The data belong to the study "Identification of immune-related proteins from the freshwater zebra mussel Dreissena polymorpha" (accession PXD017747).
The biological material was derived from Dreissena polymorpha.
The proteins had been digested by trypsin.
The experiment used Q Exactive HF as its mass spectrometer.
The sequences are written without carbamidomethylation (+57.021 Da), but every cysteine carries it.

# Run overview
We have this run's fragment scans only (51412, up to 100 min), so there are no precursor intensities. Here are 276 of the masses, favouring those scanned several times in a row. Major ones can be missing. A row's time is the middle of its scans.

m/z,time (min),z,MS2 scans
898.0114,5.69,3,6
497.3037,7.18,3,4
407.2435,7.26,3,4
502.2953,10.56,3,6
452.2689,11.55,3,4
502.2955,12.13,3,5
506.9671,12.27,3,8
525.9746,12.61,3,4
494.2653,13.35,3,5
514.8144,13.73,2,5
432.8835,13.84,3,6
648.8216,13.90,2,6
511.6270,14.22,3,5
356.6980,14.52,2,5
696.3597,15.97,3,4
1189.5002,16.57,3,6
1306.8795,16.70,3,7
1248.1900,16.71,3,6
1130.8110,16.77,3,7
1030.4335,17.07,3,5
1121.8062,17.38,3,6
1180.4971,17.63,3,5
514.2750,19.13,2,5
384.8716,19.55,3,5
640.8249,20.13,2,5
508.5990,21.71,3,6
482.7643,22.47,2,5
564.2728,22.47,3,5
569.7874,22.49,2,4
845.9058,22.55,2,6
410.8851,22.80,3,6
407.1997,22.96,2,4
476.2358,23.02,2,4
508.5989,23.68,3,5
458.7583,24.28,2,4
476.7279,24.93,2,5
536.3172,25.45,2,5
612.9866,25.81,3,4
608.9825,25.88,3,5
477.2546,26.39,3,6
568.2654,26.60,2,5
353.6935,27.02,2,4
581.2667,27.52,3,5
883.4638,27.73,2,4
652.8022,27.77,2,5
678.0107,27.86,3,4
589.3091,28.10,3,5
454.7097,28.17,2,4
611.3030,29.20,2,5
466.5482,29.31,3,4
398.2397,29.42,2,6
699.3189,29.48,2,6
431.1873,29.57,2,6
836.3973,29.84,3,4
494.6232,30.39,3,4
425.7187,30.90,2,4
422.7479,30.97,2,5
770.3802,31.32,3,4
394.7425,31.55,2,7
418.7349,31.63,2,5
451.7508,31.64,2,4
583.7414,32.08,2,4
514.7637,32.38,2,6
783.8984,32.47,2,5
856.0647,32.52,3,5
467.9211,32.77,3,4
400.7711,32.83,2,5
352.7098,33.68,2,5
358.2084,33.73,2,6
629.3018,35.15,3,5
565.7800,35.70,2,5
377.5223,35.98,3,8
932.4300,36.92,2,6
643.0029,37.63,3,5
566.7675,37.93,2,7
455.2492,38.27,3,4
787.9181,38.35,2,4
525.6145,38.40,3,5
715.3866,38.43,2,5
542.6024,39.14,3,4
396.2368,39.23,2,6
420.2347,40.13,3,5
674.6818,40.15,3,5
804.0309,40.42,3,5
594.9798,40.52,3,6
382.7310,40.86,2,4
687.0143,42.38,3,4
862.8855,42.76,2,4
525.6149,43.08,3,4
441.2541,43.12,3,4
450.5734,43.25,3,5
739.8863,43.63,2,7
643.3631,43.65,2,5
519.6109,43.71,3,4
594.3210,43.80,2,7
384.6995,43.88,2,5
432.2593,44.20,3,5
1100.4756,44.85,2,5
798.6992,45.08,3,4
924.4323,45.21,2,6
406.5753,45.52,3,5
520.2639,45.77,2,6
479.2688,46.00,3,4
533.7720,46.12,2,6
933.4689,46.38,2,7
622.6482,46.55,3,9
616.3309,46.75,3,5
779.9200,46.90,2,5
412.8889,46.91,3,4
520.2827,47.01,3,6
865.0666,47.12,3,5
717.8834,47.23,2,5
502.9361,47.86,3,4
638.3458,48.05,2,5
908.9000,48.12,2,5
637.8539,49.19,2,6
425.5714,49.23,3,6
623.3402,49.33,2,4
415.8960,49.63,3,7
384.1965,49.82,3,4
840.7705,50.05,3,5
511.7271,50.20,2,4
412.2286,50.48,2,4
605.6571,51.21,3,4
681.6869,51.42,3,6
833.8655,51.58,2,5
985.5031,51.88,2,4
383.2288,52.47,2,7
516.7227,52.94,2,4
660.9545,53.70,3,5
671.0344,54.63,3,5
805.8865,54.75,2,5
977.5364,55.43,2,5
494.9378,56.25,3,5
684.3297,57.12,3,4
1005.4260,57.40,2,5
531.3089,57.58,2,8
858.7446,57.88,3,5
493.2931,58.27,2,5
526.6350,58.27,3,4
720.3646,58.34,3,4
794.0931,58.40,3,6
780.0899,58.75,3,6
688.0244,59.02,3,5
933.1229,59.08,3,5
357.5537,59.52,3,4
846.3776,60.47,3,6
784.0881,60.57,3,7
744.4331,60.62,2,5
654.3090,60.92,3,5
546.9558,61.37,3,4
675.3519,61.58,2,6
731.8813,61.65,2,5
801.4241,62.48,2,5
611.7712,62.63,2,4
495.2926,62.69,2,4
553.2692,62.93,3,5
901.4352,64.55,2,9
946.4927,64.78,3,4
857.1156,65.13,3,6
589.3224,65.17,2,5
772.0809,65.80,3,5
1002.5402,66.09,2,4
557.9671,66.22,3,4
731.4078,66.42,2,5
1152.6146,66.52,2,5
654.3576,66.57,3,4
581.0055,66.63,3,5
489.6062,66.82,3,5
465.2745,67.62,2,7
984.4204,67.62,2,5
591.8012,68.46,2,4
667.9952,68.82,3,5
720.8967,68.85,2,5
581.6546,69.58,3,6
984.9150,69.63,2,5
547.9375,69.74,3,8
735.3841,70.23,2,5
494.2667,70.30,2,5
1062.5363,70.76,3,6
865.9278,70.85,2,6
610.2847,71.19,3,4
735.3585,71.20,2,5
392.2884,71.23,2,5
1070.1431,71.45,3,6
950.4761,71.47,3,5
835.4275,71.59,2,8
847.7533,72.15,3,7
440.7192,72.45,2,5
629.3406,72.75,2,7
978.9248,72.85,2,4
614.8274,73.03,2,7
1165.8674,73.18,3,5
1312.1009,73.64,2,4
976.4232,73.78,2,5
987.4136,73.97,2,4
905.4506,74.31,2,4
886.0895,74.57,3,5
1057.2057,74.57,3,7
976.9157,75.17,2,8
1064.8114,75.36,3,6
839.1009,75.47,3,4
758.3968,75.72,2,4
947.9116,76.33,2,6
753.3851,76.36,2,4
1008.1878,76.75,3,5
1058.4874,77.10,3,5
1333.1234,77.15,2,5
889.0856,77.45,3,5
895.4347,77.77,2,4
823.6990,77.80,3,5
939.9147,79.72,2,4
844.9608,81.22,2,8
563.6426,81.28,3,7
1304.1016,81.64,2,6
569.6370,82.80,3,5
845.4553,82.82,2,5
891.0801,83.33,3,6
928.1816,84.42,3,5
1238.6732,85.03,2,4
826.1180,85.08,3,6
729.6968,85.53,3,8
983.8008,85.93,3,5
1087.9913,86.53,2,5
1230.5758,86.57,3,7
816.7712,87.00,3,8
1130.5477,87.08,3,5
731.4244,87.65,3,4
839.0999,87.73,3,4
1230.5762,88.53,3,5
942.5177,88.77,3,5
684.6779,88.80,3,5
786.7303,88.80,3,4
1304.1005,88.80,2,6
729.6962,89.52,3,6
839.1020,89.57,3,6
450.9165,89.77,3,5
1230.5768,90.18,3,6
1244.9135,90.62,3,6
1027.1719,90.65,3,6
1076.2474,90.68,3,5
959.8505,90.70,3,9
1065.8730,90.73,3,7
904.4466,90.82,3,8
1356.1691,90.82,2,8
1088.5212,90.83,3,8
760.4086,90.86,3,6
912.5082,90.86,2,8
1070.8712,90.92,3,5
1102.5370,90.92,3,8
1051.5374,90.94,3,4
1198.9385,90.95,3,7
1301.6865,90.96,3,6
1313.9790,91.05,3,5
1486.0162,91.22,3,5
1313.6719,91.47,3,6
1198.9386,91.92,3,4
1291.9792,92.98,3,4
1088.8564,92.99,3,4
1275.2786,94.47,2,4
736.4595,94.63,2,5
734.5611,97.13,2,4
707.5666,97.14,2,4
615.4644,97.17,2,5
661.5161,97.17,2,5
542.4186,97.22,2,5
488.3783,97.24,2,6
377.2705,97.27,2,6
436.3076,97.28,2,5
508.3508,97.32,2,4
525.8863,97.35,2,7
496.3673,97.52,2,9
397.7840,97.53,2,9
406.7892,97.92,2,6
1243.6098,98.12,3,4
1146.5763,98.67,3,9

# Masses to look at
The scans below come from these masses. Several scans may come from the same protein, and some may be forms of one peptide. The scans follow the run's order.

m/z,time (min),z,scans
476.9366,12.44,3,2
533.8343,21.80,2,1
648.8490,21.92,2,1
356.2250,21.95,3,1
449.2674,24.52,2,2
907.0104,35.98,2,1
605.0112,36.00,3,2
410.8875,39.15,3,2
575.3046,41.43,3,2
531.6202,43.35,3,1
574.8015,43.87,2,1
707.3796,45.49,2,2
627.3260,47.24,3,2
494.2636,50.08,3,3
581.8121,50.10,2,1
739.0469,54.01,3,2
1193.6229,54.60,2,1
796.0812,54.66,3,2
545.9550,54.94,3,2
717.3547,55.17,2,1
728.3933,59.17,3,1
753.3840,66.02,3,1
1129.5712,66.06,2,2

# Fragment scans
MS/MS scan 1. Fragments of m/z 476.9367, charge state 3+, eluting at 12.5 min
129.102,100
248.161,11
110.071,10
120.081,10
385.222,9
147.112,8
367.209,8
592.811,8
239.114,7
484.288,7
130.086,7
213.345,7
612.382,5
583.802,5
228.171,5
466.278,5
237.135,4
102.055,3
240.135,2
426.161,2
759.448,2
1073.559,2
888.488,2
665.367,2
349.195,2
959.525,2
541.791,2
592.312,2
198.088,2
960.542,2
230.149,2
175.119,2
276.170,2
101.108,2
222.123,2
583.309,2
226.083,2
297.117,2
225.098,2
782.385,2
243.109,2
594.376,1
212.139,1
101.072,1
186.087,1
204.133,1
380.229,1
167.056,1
Match: VKQNAEFKVHTK - almost certain, 99%
Protein: Uncharacterized protein (DPMN_118122, A0A9D4JN80)
Peaks accounted for: y1-H2O (129.102); y2 (248.161); H immonium (110.071); F immonium (120.081); y3 (385.222); y1 (147.112); y3-H2O (367.209); y10-NH3++ (592.811); internal HT (239.114); y4 (484.288); y1-NH3 (130.086); y5 (612.382); b2 (228.171); y4-H2O (466.278); internal VH (237.135); E immonium (102.055); y6 (759.448); y9 (1073.559); y7 (888.488); y11++ (665.367); y8 (959.525); y10-H2O++ (592.312); y2-H2O (230.149); internal FK (276.170); K immonium (101.108); internal QN (243.109); y5-H2O (594.376); Q immonium (101.072); internal NA (186.087); y6++ (380.229)

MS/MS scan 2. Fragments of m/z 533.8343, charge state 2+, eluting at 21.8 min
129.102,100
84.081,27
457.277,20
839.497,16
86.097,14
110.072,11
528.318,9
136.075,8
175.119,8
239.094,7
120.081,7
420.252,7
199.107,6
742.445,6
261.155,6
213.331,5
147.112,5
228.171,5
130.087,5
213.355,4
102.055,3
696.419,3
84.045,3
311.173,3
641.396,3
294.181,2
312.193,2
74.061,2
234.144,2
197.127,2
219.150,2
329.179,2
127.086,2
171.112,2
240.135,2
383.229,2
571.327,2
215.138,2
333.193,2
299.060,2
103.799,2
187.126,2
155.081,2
Match: VKPTIAPVNK - almost certain, 99%
Protein: Uncharacterized protein (DPMN_118122, A0A9D4JN80)
Peaks accounted for: y1-H2O (129.102); K-NH3 immonium (84.081); y4 (457.277); y8 (839.497); L/I immonium (86.097); y5 (528.318); y8++ (420.252); y7 (742.445); y2 (261.155); y1 (147.112); b2 (228.171); y1-NH3 (130.087); internal PVN (311.173); y6 (641.396); internal PTI-H2O (294.181); internal PTI (312.193); T immonium (74.061); internal PTIA (383.229)

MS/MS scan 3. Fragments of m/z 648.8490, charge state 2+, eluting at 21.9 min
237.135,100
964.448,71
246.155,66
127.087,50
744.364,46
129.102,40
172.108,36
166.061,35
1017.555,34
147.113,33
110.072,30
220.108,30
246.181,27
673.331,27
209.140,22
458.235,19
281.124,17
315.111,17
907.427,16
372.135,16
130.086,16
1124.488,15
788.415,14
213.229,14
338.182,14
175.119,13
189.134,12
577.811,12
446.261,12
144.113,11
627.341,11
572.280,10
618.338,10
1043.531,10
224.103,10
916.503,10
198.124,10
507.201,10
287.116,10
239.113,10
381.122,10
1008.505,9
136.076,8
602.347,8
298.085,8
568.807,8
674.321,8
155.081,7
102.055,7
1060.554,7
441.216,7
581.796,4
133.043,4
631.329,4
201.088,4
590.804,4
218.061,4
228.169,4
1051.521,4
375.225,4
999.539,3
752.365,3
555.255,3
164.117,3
Match: VHTK[+43.0058]DAGVAEVK - highly likely, 90%
Protein: Uncharacterized protein (DPMN_118122, A0A9D4JN80)
Peaks accounted for: b2 (237.135); y1-H2O (129.102); y1 (147.113); H immonium (110.072); y2 (246.181); a2 (209.140); y1-NH3 (130.086); y8 (788.415); b3 (338.182); y4 (446.261); y10-NH3 (1043.531); y6 (602.347); E immonium (102.055); y10 (1060.554); y11-NH3++ (590.804); y2-H2O (228.169); b10 (1051.521); y3 (375.225); b7 (752.365)

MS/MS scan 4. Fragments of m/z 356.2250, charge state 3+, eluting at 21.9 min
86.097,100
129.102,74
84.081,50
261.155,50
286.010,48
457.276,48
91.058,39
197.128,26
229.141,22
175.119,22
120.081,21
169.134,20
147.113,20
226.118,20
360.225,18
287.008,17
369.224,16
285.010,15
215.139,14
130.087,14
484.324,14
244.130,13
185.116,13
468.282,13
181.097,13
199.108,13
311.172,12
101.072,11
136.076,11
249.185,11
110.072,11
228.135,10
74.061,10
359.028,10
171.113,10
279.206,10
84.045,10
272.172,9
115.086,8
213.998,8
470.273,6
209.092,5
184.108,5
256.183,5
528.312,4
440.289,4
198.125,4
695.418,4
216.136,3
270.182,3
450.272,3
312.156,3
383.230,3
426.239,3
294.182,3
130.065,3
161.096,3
The same neutral mass as scan 2, in a different charge state and at about the same time. Recurring here: scan 2's y1, y2, y4 and y5.
Match: VKPTIAPVNK - highly likely, 95%
Protein: Uncharacterized protein (DPMN_118122, A0A9D4JN80)
Peaks accounted for: L/I immonium (86.097); y1-H2O (129.102); K-NH3 immonium (84.081); y2 (261.155); y4 (457.276); y4++ (229.141); y1 (147.113); y3 (360.225); y1-NH3 (130.087); y2-NH3 (244.130); internal PVN (311.172); y1++ (74.061); y5 (528.312); internal KPTI (440.289); b5++ (270.182); internal PTIA (383.230)

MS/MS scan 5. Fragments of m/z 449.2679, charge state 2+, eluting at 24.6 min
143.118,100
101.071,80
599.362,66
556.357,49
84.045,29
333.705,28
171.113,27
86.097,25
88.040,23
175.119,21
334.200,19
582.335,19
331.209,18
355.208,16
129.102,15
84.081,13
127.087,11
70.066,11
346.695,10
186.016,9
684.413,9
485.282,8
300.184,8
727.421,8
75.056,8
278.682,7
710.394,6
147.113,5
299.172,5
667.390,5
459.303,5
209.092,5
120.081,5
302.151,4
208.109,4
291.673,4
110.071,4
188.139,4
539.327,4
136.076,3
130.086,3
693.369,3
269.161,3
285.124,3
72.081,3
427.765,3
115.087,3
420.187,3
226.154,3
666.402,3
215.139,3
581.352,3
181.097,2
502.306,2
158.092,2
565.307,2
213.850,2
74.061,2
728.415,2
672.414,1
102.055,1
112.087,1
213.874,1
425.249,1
Match: GIQPK[+43.0058]GVR - highly likely, 90%
Protein: Uncharacterized protein (DPMN_118122, A0A9D4JN80)
Peaks accounted for: a2 (143.118); Q immonium (101.071); y5 (599.362); Q-NH3 immonium (84.045); b2 (171.113); L/I immonium (86.097); y1 (175.119); y5-NH3 (582.335); y3 (331.209); P immonium (70.066); y4-NH3 (485.282); y5++ (300.184); y6 (727.421); y6-NH3 (710.394); b3 (299.172); y5-NH3++ (291.673); internal PK[+43.0058] (269.161); V immonium (72.081); y4 (502.306); y1-NH3 (158.092); R-NH3 immonium (112.087); internal PK[+43.0058]GV (425.249)

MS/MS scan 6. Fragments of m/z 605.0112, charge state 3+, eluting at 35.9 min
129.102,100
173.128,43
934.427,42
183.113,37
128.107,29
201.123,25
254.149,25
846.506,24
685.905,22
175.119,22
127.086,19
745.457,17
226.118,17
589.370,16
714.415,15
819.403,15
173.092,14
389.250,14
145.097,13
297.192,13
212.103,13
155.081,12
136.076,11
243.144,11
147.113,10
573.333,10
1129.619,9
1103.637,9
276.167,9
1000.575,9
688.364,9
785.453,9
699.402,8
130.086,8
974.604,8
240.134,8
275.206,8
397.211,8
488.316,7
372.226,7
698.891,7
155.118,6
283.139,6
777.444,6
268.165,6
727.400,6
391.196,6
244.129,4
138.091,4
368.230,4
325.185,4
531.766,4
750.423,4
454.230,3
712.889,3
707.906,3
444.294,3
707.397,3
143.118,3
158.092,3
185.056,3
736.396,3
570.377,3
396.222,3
Match: [+43.0058]-VTAAGPGLEKTGVTVNKK - highly likely, 85%
Protein: Uncharacterized protein (DPMN_118122, A0A9D4JN80)
Peaks accounted for: y1-H2O (129.102); y8 (846.506); y13++ (685.905); y7 (745.457); b2-H2O (226.118); y5 (589.370); y14++ (714.415); y3 (389.250); internal GPG (212.103); y1 (147.113); y10 (1103.637); y16++ (785.453); y1-NH3 (130.086); y9 (974.604); y2 (275.206); internal PGLE (397.211); y4 (488.316); y3-NH3 (372.226); internal AGPG (283.139); internal PGL (268.165); b2 (244.129); internal GPGL (325.185); b15++ (712.889)

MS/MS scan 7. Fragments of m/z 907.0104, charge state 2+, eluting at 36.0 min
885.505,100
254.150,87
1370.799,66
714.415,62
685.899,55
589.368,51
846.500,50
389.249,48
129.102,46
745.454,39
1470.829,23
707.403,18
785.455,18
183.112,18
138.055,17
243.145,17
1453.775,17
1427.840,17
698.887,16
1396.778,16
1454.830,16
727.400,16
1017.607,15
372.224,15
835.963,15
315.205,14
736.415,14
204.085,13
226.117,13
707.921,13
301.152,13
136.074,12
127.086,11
Match: unassigned

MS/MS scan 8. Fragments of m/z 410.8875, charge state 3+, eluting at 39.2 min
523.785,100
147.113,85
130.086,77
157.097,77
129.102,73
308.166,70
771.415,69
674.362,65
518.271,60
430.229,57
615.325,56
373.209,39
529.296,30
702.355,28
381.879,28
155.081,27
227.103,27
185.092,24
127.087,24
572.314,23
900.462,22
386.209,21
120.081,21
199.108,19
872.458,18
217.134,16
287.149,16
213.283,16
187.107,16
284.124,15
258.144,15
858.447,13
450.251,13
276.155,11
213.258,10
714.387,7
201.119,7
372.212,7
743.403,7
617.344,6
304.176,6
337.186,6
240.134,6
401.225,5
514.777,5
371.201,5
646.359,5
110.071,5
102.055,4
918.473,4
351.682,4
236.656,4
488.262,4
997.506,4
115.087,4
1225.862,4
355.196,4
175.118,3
Match: SPFRVDVGPEK - almost certain, 99%
Protein: Uncharacterized protein (DPMN_118122, A0A9D4JN80)
Peaks accounted for: y9++ (523.785); y1 (147.113); y1-NH3 (130.086); a2 (157.097); y1-H2O (129.102); a6 (674.362); internal FRVD (518.271); y4 (430.229); internal PFRVD (615.325); y3 (373.209); y5 (529.296); b6 (702.355); y10+++ (381.879); internal GP (155.081); internal PE (227.103); b2 (185.092); internal GP-CO (127.087); y10++ (572.314); F immonium (120.081); internal PE-CO (199.108); y3++ (187.107); internal GPE (284.124); y2-H2O (258.144); b8 (858.447); y8++ (450.251); y2 (276.155); internal FR (304.176); y9-H2O++ (514.777); internal RVD (371.201); E immonium (102.055); b6++ (351.682); b4 (488.262); y3-H2O (355.196)

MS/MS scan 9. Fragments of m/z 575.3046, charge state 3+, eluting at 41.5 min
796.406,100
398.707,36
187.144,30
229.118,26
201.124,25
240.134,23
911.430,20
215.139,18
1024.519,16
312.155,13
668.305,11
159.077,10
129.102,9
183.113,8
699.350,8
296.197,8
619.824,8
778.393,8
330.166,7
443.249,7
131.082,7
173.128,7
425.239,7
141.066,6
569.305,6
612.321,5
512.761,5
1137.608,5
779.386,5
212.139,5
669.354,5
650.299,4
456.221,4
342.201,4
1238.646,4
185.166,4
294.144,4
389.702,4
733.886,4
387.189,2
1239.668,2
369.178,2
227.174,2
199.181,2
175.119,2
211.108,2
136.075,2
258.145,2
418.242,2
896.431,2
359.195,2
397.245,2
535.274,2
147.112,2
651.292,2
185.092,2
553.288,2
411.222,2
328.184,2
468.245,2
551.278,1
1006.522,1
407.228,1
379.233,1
Match: GTVEVTILDPSGHRDK - almost certain, 99%
Protein: Uncharacterized protein (DPMN_118122, A0A9D4JN80)
Peaks accounted for: y7 (796.406); y7++ (398.707); internal TI-CO (187.144); internal VE (229.118); internal TV (201.124); b3-H2O (240.134); y8 (911.430); internal TI (215.139); y9 (1024.519); internal TVE-H2O (312.155); b2 (159.077); y1-H2O (129.102); internal TV-H2O (183.113); y6 (699.350); y11++ (619.824); y7-H2O (778.393); internal TVE (330.166); internal EVTI (443.249); a2 (131.082); internal TV-CO (173.128); b2-H2O (141.066); y10++ (569.305); y5 (612.321); y9++ (512.761); y10 (1137.608); y7-NH3 (779.386); y12++ (669.354); internal PSGHRD (650.299); y8++ (456.221); internal ILD (342.201); y11 (1238.646); y7-H2O++ (389.702); y13++ (733.886); b4 (387.189); b4-H2O (369.178); internal IL (227.174); internal IL-CO (199.181); internal VE-H2O (211.108); b3 (258.145); y3 (418.242); a4 (359.195); internal PSGHR (535.274); y1 (147.112); internal PS (185.092); internal VEV (328.184); b5-H2O (468.245)

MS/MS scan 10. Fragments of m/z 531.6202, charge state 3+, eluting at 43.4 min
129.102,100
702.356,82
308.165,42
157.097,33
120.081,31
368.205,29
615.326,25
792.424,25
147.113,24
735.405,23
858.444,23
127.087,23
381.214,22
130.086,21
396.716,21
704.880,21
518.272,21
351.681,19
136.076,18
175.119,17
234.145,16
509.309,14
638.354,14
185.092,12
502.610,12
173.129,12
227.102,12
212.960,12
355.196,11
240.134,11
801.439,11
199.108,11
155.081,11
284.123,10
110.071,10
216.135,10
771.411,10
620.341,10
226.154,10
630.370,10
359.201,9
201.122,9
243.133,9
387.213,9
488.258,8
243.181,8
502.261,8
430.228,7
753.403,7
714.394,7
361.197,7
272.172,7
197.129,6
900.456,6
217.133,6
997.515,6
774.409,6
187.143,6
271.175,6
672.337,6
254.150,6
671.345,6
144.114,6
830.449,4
Relative to scan 8, the neutral mass is about 362.20 Da heavier. The peaks in common include scan 8's b2, b4, b6, b6++, b8 and y1. Moved by the same mass, divided by the ion's charge: that scan's y2 to 638.354 (y5 here), y3 to 735.405 (y6 here), y3++ to 368.205 (y6++ here), y4 to 792.424 (y7 here), y9++ to 704.880 (y12++ here).
Match: SPFRVDVGPEKFSK - almost certain, 99%
Protein: Uncharacterized protein (DPMN_118122, A0A9D4JN80)
Peaks accounted for: y1-H2O (129.102); b6 (702.356); a2 (157.097); F immonium (120.081); y6++ (368.205); internal PFRVD (615.326); y7 (792.424); y1 (147.113); y6 (735.405); b8 (858.444); internal GP-CO (127.087); y3 (381.214); y1-NH3 (130.086); y7++ (396.716); y12++ (704.880); internal FRVD (518.272); b6++ (351.681); y2 (234.145); y4 (509.309); y5 (638.354); b2 (185.092); y13+++ (502.610); internal PE (227.102); internal PEK (355.196); internal PE-CO (199.108); internal GP (155.081); internal GPE (284.123); y2-H2O (216.135); y5-H2O (620.341); y6-H2O++ (359.201); b4 (488.258); y13++ (753.403); internal PFRVDV (714.394); y7-H2O (774.409); internal VGP (254.150); b12-H2O++ (671.345); a8 (830.449)

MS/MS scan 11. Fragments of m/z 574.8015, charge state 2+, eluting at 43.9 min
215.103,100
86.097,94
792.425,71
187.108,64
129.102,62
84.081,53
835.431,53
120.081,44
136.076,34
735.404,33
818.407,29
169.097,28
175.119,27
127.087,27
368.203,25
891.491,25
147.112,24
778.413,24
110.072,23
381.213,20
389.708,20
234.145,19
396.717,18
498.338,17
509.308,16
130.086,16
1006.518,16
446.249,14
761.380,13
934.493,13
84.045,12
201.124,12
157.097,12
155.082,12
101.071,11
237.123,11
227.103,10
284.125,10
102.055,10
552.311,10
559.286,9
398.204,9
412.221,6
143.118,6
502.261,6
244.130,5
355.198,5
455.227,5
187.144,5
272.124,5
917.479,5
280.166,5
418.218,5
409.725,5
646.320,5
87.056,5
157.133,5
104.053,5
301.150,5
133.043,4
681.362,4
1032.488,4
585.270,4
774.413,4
Relative to scan 10, this peptide measures about 444.25 Da lighter. The peaks in common include that scan's y1, y2, y3, y4, y6, y6++, y7 and y7++.
Match: [+43.0058]-VDVGPEKFSK - about even, 50% or VDVGPEK[+43.0058]FSK - less likely, 35%
Same sequence; the site is what is uncertain.
Protein: Uncharacterized protein (DPMN_118122, A0A9D4JN80)
Peaks accounted for (best match): y7 (792.425); y1-H2O (129.102); K-NH3 immonium (84.081); F immonium (120.081); y6 (735.404); y6++ (368.203); y8 (891.491); y1 (147.112); y3 (381.213); y2 (234.145); y7++ (396.717); y4 (509.308); y1-NH3 (130.086); y9 (1006.518); y8++ (446.249); E-H2O immonium (84.045); internal GPE (284.125); E immonium (102.055); internal GPEK (412.221); internal PEK (355.198); internal DVG (272.124); y7-H2O (774.413)

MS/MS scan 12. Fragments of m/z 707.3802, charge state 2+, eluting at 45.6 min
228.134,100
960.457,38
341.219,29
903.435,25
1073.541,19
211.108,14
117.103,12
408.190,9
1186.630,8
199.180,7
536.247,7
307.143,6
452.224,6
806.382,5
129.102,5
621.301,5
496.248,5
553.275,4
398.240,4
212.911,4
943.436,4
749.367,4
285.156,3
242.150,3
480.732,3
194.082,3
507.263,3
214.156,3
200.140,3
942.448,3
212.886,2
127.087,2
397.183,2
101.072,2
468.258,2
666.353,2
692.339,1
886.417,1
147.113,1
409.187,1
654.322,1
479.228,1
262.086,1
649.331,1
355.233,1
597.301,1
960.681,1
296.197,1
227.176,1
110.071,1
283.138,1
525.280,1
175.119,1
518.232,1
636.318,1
Match: VQIIGPGGANVTCK - almost certain, 99%
Protein: Uncharacterized protein (DPMN_118122, A0A9D4JN80)
Peaks accounted for: b2 (228.134); y10 (960.457); b3 (341.219); y9 (903.435); y11 (1073.541); b2-NH3 (211.108); y3 (408.190); y12 (1186.630); internal II-CO (199.180); y2 (307.143); y9++ (452.224); y8 (806.382); y1-H2O (129.102); y5 (621.301); internal PGGANV (496.248); y10-NH3 (943.436); y7 (749.367); internal ANV (285.156); internal QI (242.150); y10++ (480.732); y4 (507.263); internal QI-CO (214.156); a2 (200.140); y10-H2O (942.448); internal PGGAN (397.183); Q immonium (101.072); y6 (692.339); y9-NH3 (886.417); y1 (147.113); internal TC (262.086); y13-NH3++ (649.331); internal QII (355.233); internal II (227.176); internal PGGA (283.138)

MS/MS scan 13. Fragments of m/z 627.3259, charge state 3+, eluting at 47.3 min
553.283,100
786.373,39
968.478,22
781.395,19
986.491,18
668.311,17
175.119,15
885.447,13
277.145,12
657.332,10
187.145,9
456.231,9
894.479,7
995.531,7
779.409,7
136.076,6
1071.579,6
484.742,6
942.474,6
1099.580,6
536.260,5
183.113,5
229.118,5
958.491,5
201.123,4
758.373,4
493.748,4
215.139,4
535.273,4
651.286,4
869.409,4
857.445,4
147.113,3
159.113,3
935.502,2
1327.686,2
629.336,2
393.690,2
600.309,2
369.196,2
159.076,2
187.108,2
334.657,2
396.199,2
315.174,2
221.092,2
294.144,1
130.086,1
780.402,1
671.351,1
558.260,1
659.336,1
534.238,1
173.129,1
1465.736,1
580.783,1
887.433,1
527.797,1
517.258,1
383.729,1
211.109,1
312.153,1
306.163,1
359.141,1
Match: DAGRGTVEVTILDPSGHR - almost certain, 99%
Protein: Uncharacterized protein (DPMN_118122, A0A9D4JN80)
Peaks accounted for: y5 (553.283); b8 (786.373); b10-H2O (968.478); y7 (781.395); b10 (986.491); y6 (668.311); y1 (175.119); b9 (885.447); y5++ (277.145); b7 (657.332); internal TI-CO (187.145); y4 (456.231); y8 (894.479); y9 (995.531); a11 (1071.579); b10-H2O++ (484.742); b11 (1099.580); y5-NH3 (536.260); internal TV-H2O (183.113); internal VE (229.118); a10 (958.491); internal TV (201.123); b10++ (493.748); internal TI (215.139); y5-H2O (535.273); y6-NH3 (651.286); a9 (857.445); b13 (1327.686); a7 (629.336); b8++ (393.690); y3 (369.196); a2 (159.076); y6++ (334.657); b6 (558.260); internal TV-CO (173.129); internal VE-H2O (211.109)

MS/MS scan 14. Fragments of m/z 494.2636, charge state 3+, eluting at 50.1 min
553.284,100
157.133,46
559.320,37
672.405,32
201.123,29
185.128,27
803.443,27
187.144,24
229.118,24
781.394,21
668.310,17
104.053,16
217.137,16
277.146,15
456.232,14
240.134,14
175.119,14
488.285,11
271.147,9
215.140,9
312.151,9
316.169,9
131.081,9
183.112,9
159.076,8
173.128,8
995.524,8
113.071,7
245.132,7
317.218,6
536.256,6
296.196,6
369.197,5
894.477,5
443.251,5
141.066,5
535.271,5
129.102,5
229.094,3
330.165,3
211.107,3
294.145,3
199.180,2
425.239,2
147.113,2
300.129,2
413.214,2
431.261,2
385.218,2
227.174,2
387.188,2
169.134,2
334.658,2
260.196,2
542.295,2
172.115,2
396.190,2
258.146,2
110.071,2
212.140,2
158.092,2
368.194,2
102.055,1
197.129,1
Against scan 9, the neutral mass is about 243.12 Da lighter. Recurring here: scan 9's b2, b3 and b4. Moved by the same mass, divided by the ion's charge: scan 9's y3 to 175.119 (y1 here), y5 to 369.197 (y3 here), y6 to 456.232 (y4 here), y7 to 553.284 (y5 here), y7++ to 277.146 (y5++ here).
Match: GTVEVTILDPSGHR - almost certain, 99%
Protein: Uncharacterized protein (DPMN_118122, A0A9D4JN80)
Peaks accounted for: y5 (553.284); y7 (781.394); y6 (668.310); y5++ (277.146); y4 (456.232); b3-H2O (240.134); y1 (175.119); a2 (131.081); b2 (159.076); y9 (995.524); y5-NH3 (536.256); y3 (369.197); y8 (894.477); internal EVTI (443.251); b2-H2O (141.066); y5-H2O (535.271); internal TVE (330.165); b4 (387.188); y6++ (334.658); b3 (258.146); H immonium (110.071); y1-NH3 (158.092); E immonium (102.055)

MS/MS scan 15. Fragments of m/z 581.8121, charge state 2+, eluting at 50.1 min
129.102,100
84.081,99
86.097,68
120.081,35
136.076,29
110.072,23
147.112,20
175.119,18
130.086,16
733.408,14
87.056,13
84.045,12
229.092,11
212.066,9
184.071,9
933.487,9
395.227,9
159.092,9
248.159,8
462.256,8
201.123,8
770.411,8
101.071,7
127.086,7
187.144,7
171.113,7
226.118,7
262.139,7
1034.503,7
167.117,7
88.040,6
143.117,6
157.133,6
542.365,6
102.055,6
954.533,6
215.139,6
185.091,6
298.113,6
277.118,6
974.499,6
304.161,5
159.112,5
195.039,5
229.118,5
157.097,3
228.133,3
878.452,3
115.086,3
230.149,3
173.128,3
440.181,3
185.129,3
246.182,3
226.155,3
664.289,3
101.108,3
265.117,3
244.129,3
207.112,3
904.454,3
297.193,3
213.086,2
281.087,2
Match: KTYFEVFTK - almost certain, 99%
Protein: Uncharacterized protein (DPMN_118122, A0A9D4JN80)
Peaks accounted for: y1-H2O (129.102); K-NH3 immonium (84.081); F immonium (120.081); Y immonium (136.076); y1 (147.112); y1-NH3 (130.086); E-H2O immonium (84.045); y3 (395.227); y2 (248.159); y6 (770.411); y8 (1034.503); E immonium (102.055); b2 (230.149); internal YFE (440.181); a1 (101.108)

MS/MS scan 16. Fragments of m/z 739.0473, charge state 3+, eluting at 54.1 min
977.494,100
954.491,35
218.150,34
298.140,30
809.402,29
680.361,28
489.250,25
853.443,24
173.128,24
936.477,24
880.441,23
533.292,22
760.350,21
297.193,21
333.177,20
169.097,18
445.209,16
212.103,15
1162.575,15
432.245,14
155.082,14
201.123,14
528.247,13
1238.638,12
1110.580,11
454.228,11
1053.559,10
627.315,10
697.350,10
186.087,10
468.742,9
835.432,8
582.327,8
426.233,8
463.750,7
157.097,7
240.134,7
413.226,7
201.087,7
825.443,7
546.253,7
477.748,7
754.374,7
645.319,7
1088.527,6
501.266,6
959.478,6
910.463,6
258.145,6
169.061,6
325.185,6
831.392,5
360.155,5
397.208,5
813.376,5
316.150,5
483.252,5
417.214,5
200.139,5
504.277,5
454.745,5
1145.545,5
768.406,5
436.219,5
Match: GPGLEKDGVTVGQPAEFTVDAK - almost certain, 99%
Protein: Uncharacterized protein (DPMN_118122, A0A9D4JN80)
Peaks accounted for: y9 (977.494); b10 (954.491); y2 (218.150); internal PAE (298.140); y7 (809.402); y6 (680.361); y9++ (489.250); b9 (853.443); b10-H2O (936.477); y8 (880.441); y5 (533.292); a4 (297.193); y3 (333.177); internal PA (169.097); internal PAEF (445.209); b3 (212.103); y11 (1162.575); y4 (432.245); b2 (155.082); y2-NH3 (201.123); b13 (1238.638); b12 (1110.580); b5 (454.228); b11 (1053.559); b7 (697.350); internal GQ (186.087); b10-H2O++ (468.742); b9-H2O (835.432); b6 (582.327); a5 (426.233); internal GV (157.097); internal AE (201.087); a9 (825.443); internal PAEFT (546.253); b10++ (477.748); b8 (754.374); y10-NH3 (1088.527); y9-H2O (959.478); y5-H2O++ (258.145); b4 (325.185); internal PGLE (397.208); y3-NH3 (316.150); y2-H2O (200.139); y11-NH3 (1145.545); b5-H2O (436.219)

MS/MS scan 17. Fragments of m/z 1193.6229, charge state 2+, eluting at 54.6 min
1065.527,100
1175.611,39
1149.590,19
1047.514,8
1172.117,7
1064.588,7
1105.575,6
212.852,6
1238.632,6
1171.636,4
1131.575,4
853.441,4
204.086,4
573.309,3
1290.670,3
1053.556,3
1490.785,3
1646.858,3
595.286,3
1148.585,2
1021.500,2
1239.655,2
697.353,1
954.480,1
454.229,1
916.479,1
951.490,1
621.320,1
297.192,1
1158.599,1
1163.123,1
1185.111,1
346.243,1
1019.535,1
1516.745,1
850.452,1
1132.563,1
Match: unknown

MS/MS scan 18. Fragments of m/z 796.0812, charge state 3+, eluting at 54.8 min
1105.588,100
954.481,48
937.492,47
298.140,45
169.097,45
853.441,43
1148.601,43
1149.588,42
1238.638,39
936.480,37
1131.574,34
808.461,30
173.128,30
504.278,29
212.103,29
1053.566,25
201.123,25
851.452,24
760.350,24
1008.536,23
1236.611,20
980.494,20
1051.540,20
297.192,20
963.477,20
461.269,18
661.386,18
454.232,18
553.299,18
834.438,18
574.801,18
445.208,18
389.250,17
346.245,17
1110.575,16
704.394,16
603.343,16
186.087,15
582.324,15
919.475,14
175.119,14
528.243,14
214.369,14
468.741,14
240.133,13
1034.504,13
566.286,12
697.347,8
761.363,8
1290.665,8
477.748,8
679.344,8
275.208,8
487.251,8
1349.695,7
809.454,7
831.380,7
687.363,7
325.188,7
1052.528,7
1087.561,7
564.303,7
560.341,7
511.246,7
Relative to scan 16, this peptide measures about 171.10 Da heavier. Shared peaks include scan 16's b6, b7, b9, b10, b10++, b11, b12 and b13. Moved by the same mass: that scan's y2 to 389.250 (y3 here), y3 to 504.278 (y4 here), y4 to 603.343 (y5 here), y5 to 704.394 (y6 here), y6 to 851.452 (y7 here).
Match: GPGLEKDGVTVGQPAEFTVDAK[+43.0058]K - highly likely, 90%
Protein: Uncharacterized protein (DPMN_118122, A0A9D4JN80)
Peaks accounted for: b10 (954.481); internal PAE (298.140); internal PA (169.097); b9 (853.441); y10 (1148.601); b13 (1238.638); b10-H2O (936.480); y10-NH3 (1131.574); internal VT-CO (173.128); y4 (504.278); b3 (212.103); b11 (1053.566); internal VT (201.123); y7 (851.452); y8 (980.494); y9 (1051.540); a4 (297.192); y8-NH3 (963.477); b5 (454.232); y7-NH3 (834.438); y10++ (574.801); internal PAEF (445.208); y3 (389.250); b12 (1110.575); y6 (704.394); y5 (603.343); internal GQ (186.087); b6 (582.324); b10-H2O++ (468.741); y9-NH3 (1034.504); y10-NH3++ (566.286); b7 (697.347); b10++ (477.748); b7-H2O (679.344); y4-NH3 (487.251); y6-NH3 (687.363); b4 (325.188); b6-H2O (564.303)

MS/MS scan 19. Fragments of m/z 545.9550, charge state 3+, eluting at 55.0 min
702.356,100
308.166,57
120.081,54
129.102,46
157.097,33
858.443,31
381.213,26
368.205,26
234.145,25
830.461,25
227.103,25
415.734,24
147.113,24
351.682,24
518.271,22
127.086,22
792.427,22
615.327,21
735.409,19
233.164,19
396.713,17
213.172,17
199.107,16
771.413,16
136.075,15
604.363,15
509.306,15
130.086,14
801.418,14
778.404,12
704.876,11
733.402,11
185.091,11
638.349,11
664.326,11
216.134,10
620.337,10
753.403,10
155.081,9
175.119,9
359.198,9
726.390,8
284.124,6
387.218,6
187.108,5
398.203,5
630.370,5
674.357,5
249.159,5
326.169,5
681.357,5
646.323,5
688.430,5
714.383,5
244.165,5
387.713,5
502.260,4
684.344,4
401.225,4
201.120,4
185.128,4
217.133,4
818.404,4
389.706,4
Relative to scan 10, the neutral mass is about 43.00 Da heavier. Recurring here: scan 10's b2, b6, b6++, b8, y1, y2 and y3. Shifted by that mass, divided by the ion's charge: that scan's y5 to 681.357, y6 to 778.404, y6++ to 389.706, y12++ to 726.390.
Match: SPFRVDVGPEK[+43.0058]FSK - about even, 60%
Protein: Uncharacterized protein (DPMN_118122, A0A9D4JN80), if the peptide is right
Peaks accounted for: b6 (702.356); F immonium (120.081); y1-H2O (129.102); a2 (157.097); b8 (858.443); y3 (381.213); y2 (234.145); internal PE (227.103); y1 (147.113); b6++ (351.682); internal FRVD (518.271); internal GP-CO (127.086); internal PFRVD (615.327); internal PE-CO (199.107); y1-NH3 (130.086); b7 (801.418); y6 (778.404); b2 (185.091); y5-NH3 (664.326); y2-H2O (216.134); internal GP (155.081); y12++ (726.390); internal GPE (284.124); internal PEK[+43.0058] (398.203); a6 (674.357); y5 (681.357); b6-H2O (684.344); y7-NH3 (818.404); y6++ (389.706)

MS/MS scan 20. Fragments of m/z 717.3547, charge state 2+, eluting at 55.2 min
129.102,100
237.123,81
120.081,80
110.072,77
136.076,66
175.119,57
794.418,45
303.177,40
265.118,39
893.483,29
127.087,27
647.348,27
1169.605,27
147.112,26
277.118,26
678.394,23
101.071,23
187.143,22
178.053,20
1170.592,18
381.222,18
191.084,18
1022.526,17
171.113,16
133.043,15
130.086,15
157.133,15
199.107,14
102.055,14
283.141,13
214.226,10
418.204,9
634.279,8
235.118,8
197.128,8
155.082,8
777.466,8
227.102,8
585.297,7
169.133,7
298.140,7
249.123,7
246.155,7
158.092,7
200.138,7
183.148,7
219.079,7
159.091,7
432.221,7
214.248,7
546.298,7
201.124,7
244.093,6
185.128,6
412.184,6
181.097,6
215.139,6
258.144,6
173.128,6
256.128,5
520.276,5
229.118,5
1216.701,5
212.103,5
Match: TYFEVFTKDAGR - almost certain, 99%
Protein: Uncharacterized protein (DPMN_118122, A0A9D4JN80)
Peaks accounted for: a2 (237.123); F immonium (120.081); Y immonium (136.076); y1 (175.119); y7 (794.418); y3 (303.177); b2 (265.118); y8 (893.483); y6 (647.348); y10 (1169.605); internal FE (277.118); y9 (1022.526); E immonium (102.055); y4 (418.204); y10++ (585.297); internal FT (249.123); y1-NH3 (158.092); y5 (546.298); internal EV-CO (201.124); internal DAG (244.093); b3 (412.184); internal EV (229.118)

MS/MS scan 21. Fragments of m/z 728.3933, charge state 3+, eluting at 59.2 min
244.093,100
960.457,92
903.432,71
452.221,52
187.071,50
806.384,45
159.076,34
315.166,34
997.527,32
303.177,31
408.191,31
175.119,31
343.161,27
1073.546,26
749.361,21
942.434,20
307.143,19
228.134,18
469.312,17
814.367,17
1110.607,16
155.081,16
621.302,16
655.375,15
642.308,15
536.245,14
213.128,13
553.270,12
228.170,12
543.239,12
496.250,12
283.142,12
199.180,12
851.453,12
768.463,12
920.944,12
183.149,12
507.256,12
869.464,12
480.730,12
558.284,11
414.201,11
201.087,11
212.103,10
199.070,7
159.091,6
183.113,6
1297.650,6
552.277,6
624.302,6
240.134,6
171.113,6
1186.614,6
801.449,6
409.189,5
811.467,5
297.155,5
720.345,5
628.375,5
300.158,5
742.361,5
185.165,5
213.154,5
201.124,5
Compared with scan 12, this peptide measures about 769.41 Da heavier. The peaks in common include scan 12's y7, y8, y9, y9++, y10, y10++, y11 and y12. Moved by the same mass: that scan's b2 to 997.527 (b10 here), b3 to 1110.607 (b11 here).
Match: DAGVAEVKVQIIGPGGANVTCK - highly likely, 90%
Protein: Uncharacterized protein (DPMN_118122, A0A9D4JN80)
Peaks accounted for: b3 (244.093); y10 (960.457); y9 (903.432); y9++ (452.221); b2 (187.071); y8 (806.384); a2 (159.076); a4 (315.166); b10 (997.527); y3 (408.191); b4 (343.161); y11 (1073.546); y7 (749.361); y10-H2O (942.434); y2 (307.143); internal VQ (228.134); internal KVQI (469.312); b11 (1110.607); internal GP (155.081); y5 (621.302); b7 (642.308); internal VK (228.170); b6 (543.239); internal PGGANV (496.250); internal PGGA (283.142); b9-H2O (851.453); y4 (507.256); b9 (869.464); y10++ (480.730); b5 (414.201); internal AE (201.087); internal GPG (212.103); internal VT-H2O (183.113); y13-NH3 (1297.650); b7-H2O (624.302); internal VA (171.113); y12 (1186.614); internal VAE (300.158); internal VT (201.124)

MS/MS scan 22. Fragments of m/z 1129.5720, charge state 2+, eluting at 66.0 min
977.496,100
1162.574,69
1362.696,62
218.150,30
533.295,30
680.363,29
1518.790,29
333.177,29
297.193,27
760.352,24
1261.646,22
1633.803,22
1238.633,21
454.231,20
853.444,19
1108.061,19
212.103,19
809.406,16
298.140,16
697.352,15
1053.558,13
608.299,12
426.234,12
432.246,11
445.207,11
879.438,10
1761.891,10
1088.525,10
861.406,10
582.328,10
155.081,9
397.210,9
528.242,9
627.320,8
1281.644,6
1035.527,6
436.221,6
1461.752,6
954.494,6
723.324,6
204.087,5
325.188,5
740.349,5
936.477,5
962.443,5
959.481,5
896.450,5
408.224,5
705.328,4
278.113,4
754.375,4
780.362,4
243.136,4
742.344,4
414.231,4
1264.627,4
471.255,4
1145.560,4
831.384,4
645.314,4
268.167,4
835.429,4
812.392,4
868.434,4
Against scan 16, the neutral mass is about 43.01 Da heavier. Shared peaks include that scan's y2, y3, y4, y5, y6, y7, y9 and y11. Moved by the same mass: that scan's b9 to 896.450, b13 to 1281.644.
Match: GPGLEK[+43.0058]DGVTVGQPAEFTVDAK - highly likely, 90%
Protein: Uncharacterized protein (DPMN_118122, A0A9D4JN80)
Peaks accounted for: y9 (977.496); y11 (1162.574); y13 (1362.696); y2 (218.150); y5 (533.295); y6 (680.363); y15 (1518.790); y3 (333.177); a4 (297.193); y12 (1261.646); y16 (1633.803); b5 (454.231); b3 (212.103); y7 (809.406); internal PAE (298.140); b6-NH3 (608.299); a5 (426.234); y4 (432.246); internal PAEF (445.207); y10-NH3 (1088.525); b2 (155.081); internal PGLE (397.210); b13 (1281.644); b5-H2O (436.221); y14 (1461.752); b4 (325.188); y9-H2O (959.481); b9 (896.450); internal LE (243.136); y4-H2O (414.231); b13-NH3 (1264.627); internal GLEK[+43.0058] (471.255); internal PGL (268.167)

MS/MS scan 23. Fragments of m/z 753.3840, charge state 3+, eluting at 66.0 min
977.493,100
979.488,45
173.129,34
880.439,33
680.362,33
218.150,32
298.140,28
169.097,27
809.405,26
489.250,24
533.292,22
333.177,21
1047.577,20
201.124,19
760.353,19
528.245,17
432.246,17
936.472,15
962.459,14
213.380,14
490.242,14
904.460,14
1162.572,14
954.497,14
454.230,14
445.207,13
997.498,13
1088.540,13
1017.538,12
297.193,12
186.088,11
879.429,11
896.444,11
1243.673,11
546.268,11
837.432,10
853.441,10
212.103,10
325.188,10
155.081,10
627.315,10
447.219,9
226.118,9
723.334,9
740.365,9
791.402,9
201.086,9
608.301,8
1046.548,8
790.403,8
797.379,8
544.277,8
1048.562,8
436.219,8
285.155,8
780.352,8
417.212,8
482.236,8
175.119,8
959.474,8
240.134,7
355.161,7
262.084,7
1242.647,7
The same neutral mass as scan 22, in a different charge state and at about the same time. Shared peaks include scan 22's y2, y3, y4, y5, y6, y7, y9 and y11.
Match: GPGLEK[+43.0058]DGVTVGQPAEFTVDAK - highly likely, 90%
Protein: Uncharacterized protein (DPMN_118122, A0A9D4JN80)
Peaks accounted for: y9 (977.493); b10-H2O (979.488); y8 (880.439); y6 (680.362); y2 (218.150); internal PAE (298.140); internal PA (169.097); y7 (809.405); y9++ (489.250); y5 (533.292); y3 (333.177); y2-NH3 (201.124); y4 (432.246); b10-H2O++ (490.242); y11 (1162.572); b5 (454.230); internal PAEF (445.207); b10 (997.498); a4 (297.193); internal GQ (186.088); b9-NH3 (879.429); b9 (896.444); b3 (212.103); b4 (325.188); b2 (155.081); internal QP (226.118); b7-NH3 (723.334); b7 (740.365); internal AE (201.086); b6-NH3 (608.301); b8 (797.379); y10-H2O++ (544.277); b5-H2O (436.219); internal VGQ (285.155); b8-NH3 (780.352)

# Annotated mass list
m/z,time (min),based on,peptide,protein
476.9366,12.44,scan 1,VKQNAEFKVHTK,Uncharacterized protein (A0A9D4JN80)
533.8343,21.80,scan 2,VKPTIAPVNK,Uncharacterized protein (A0A9D4JN80)
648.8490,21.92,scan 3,VHTK[+43.0058]DAGVAEVK,Uncharacterized protein (A0A9D4JN80)
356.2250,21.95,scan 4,VKPTIAPVNK,Uncharacterized protein (A0A9D4JN80)
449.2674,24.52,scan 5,GIQPK[+43.0058]GVR,Uncharacterized protein (A0A9D4JN80)
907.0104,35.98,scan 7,unassigned,-
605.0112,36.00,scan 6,[+43.0058]-VTAAGPGLEKTGVTVNKK,Uncharacterized protein (A0A9D4JN80)
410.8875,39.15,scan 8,SPFRVDVGPEK,Uncharacterized protein (A0A9D4JN80)
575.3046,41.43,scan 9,GTVEVTILDPSGHRDK,Uncharacterized protein (A0A9D4JN80)
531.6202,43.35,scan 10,SPFRVDVGPEKFSK,Uncharacterized protein (A0A9D4JN80)
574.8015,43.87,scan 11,[+43.0058]-VDVGPEKFSK (site uncertain),Uncharacterized protein (A0A9D4JN80)
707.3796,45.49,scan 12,VQIIGPGGANVTCK,Uncharacterized protein (A0A9D4JN80)
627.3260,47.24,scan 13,DAGRGTVEVTILDPSGHR,Uncharacterized protein (A0A9D4JN80)
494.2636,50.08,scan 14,GTVEVTILDPSGHR,Uncharacterized protein (A0A9D4JN80)
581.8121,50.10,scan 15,KTYFEVFTK,Uncharacterized protein (A0A9D4JN80)
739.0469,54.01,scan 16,GPGLEKDGVTVGQPAEFTVDAK,Uncharacterized protein (A0A9D4JN80)
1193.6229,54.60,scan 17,unassigned,-
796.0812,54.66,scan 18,GPGLEKDGVTVGQPAEFTVDAK[+43.0058]K,Uncharacterized protein (A0A9D4JN80)
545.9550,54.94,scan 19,SPFRVDVGPEK[+43.0058]FSK (uncertain),"Uncharacterized protein (A0A9D4JN80), if the peptide is right"
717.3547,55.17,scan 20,TYFEVFTKDAGR,Uncharacterized protein (A0A9D4JN80)
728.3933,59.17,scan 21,DAGVAEVKVQIIGPGGANVTCK,Uncharacterized protein (A0A9D4JN80)
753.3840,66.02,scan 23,GPGLEK[+43.0058]DGVTVGQPAEFTVDAK,Uncharacterized protein (A0A9D4JN80)
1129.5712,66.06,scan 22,GPGLEK[+43.0058]DGVTVGQPAEFTVDAK,Uncharacterized protein (A0A9D4JN80)

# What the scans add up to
- Scans 1, 2, 3, 4, 5, 6, 8, 9, 10, 11, 12, 13, 14, 15, 16, 18, 20, 21, 22 and 23: 17 peptides of Uncharacterized protein (DPMN_118122, A0A9D4JN80). These scans cover residues 157-212, 263-304, 341-354 and 454-476 of its 3838 residues. Scan 19 may belong here too.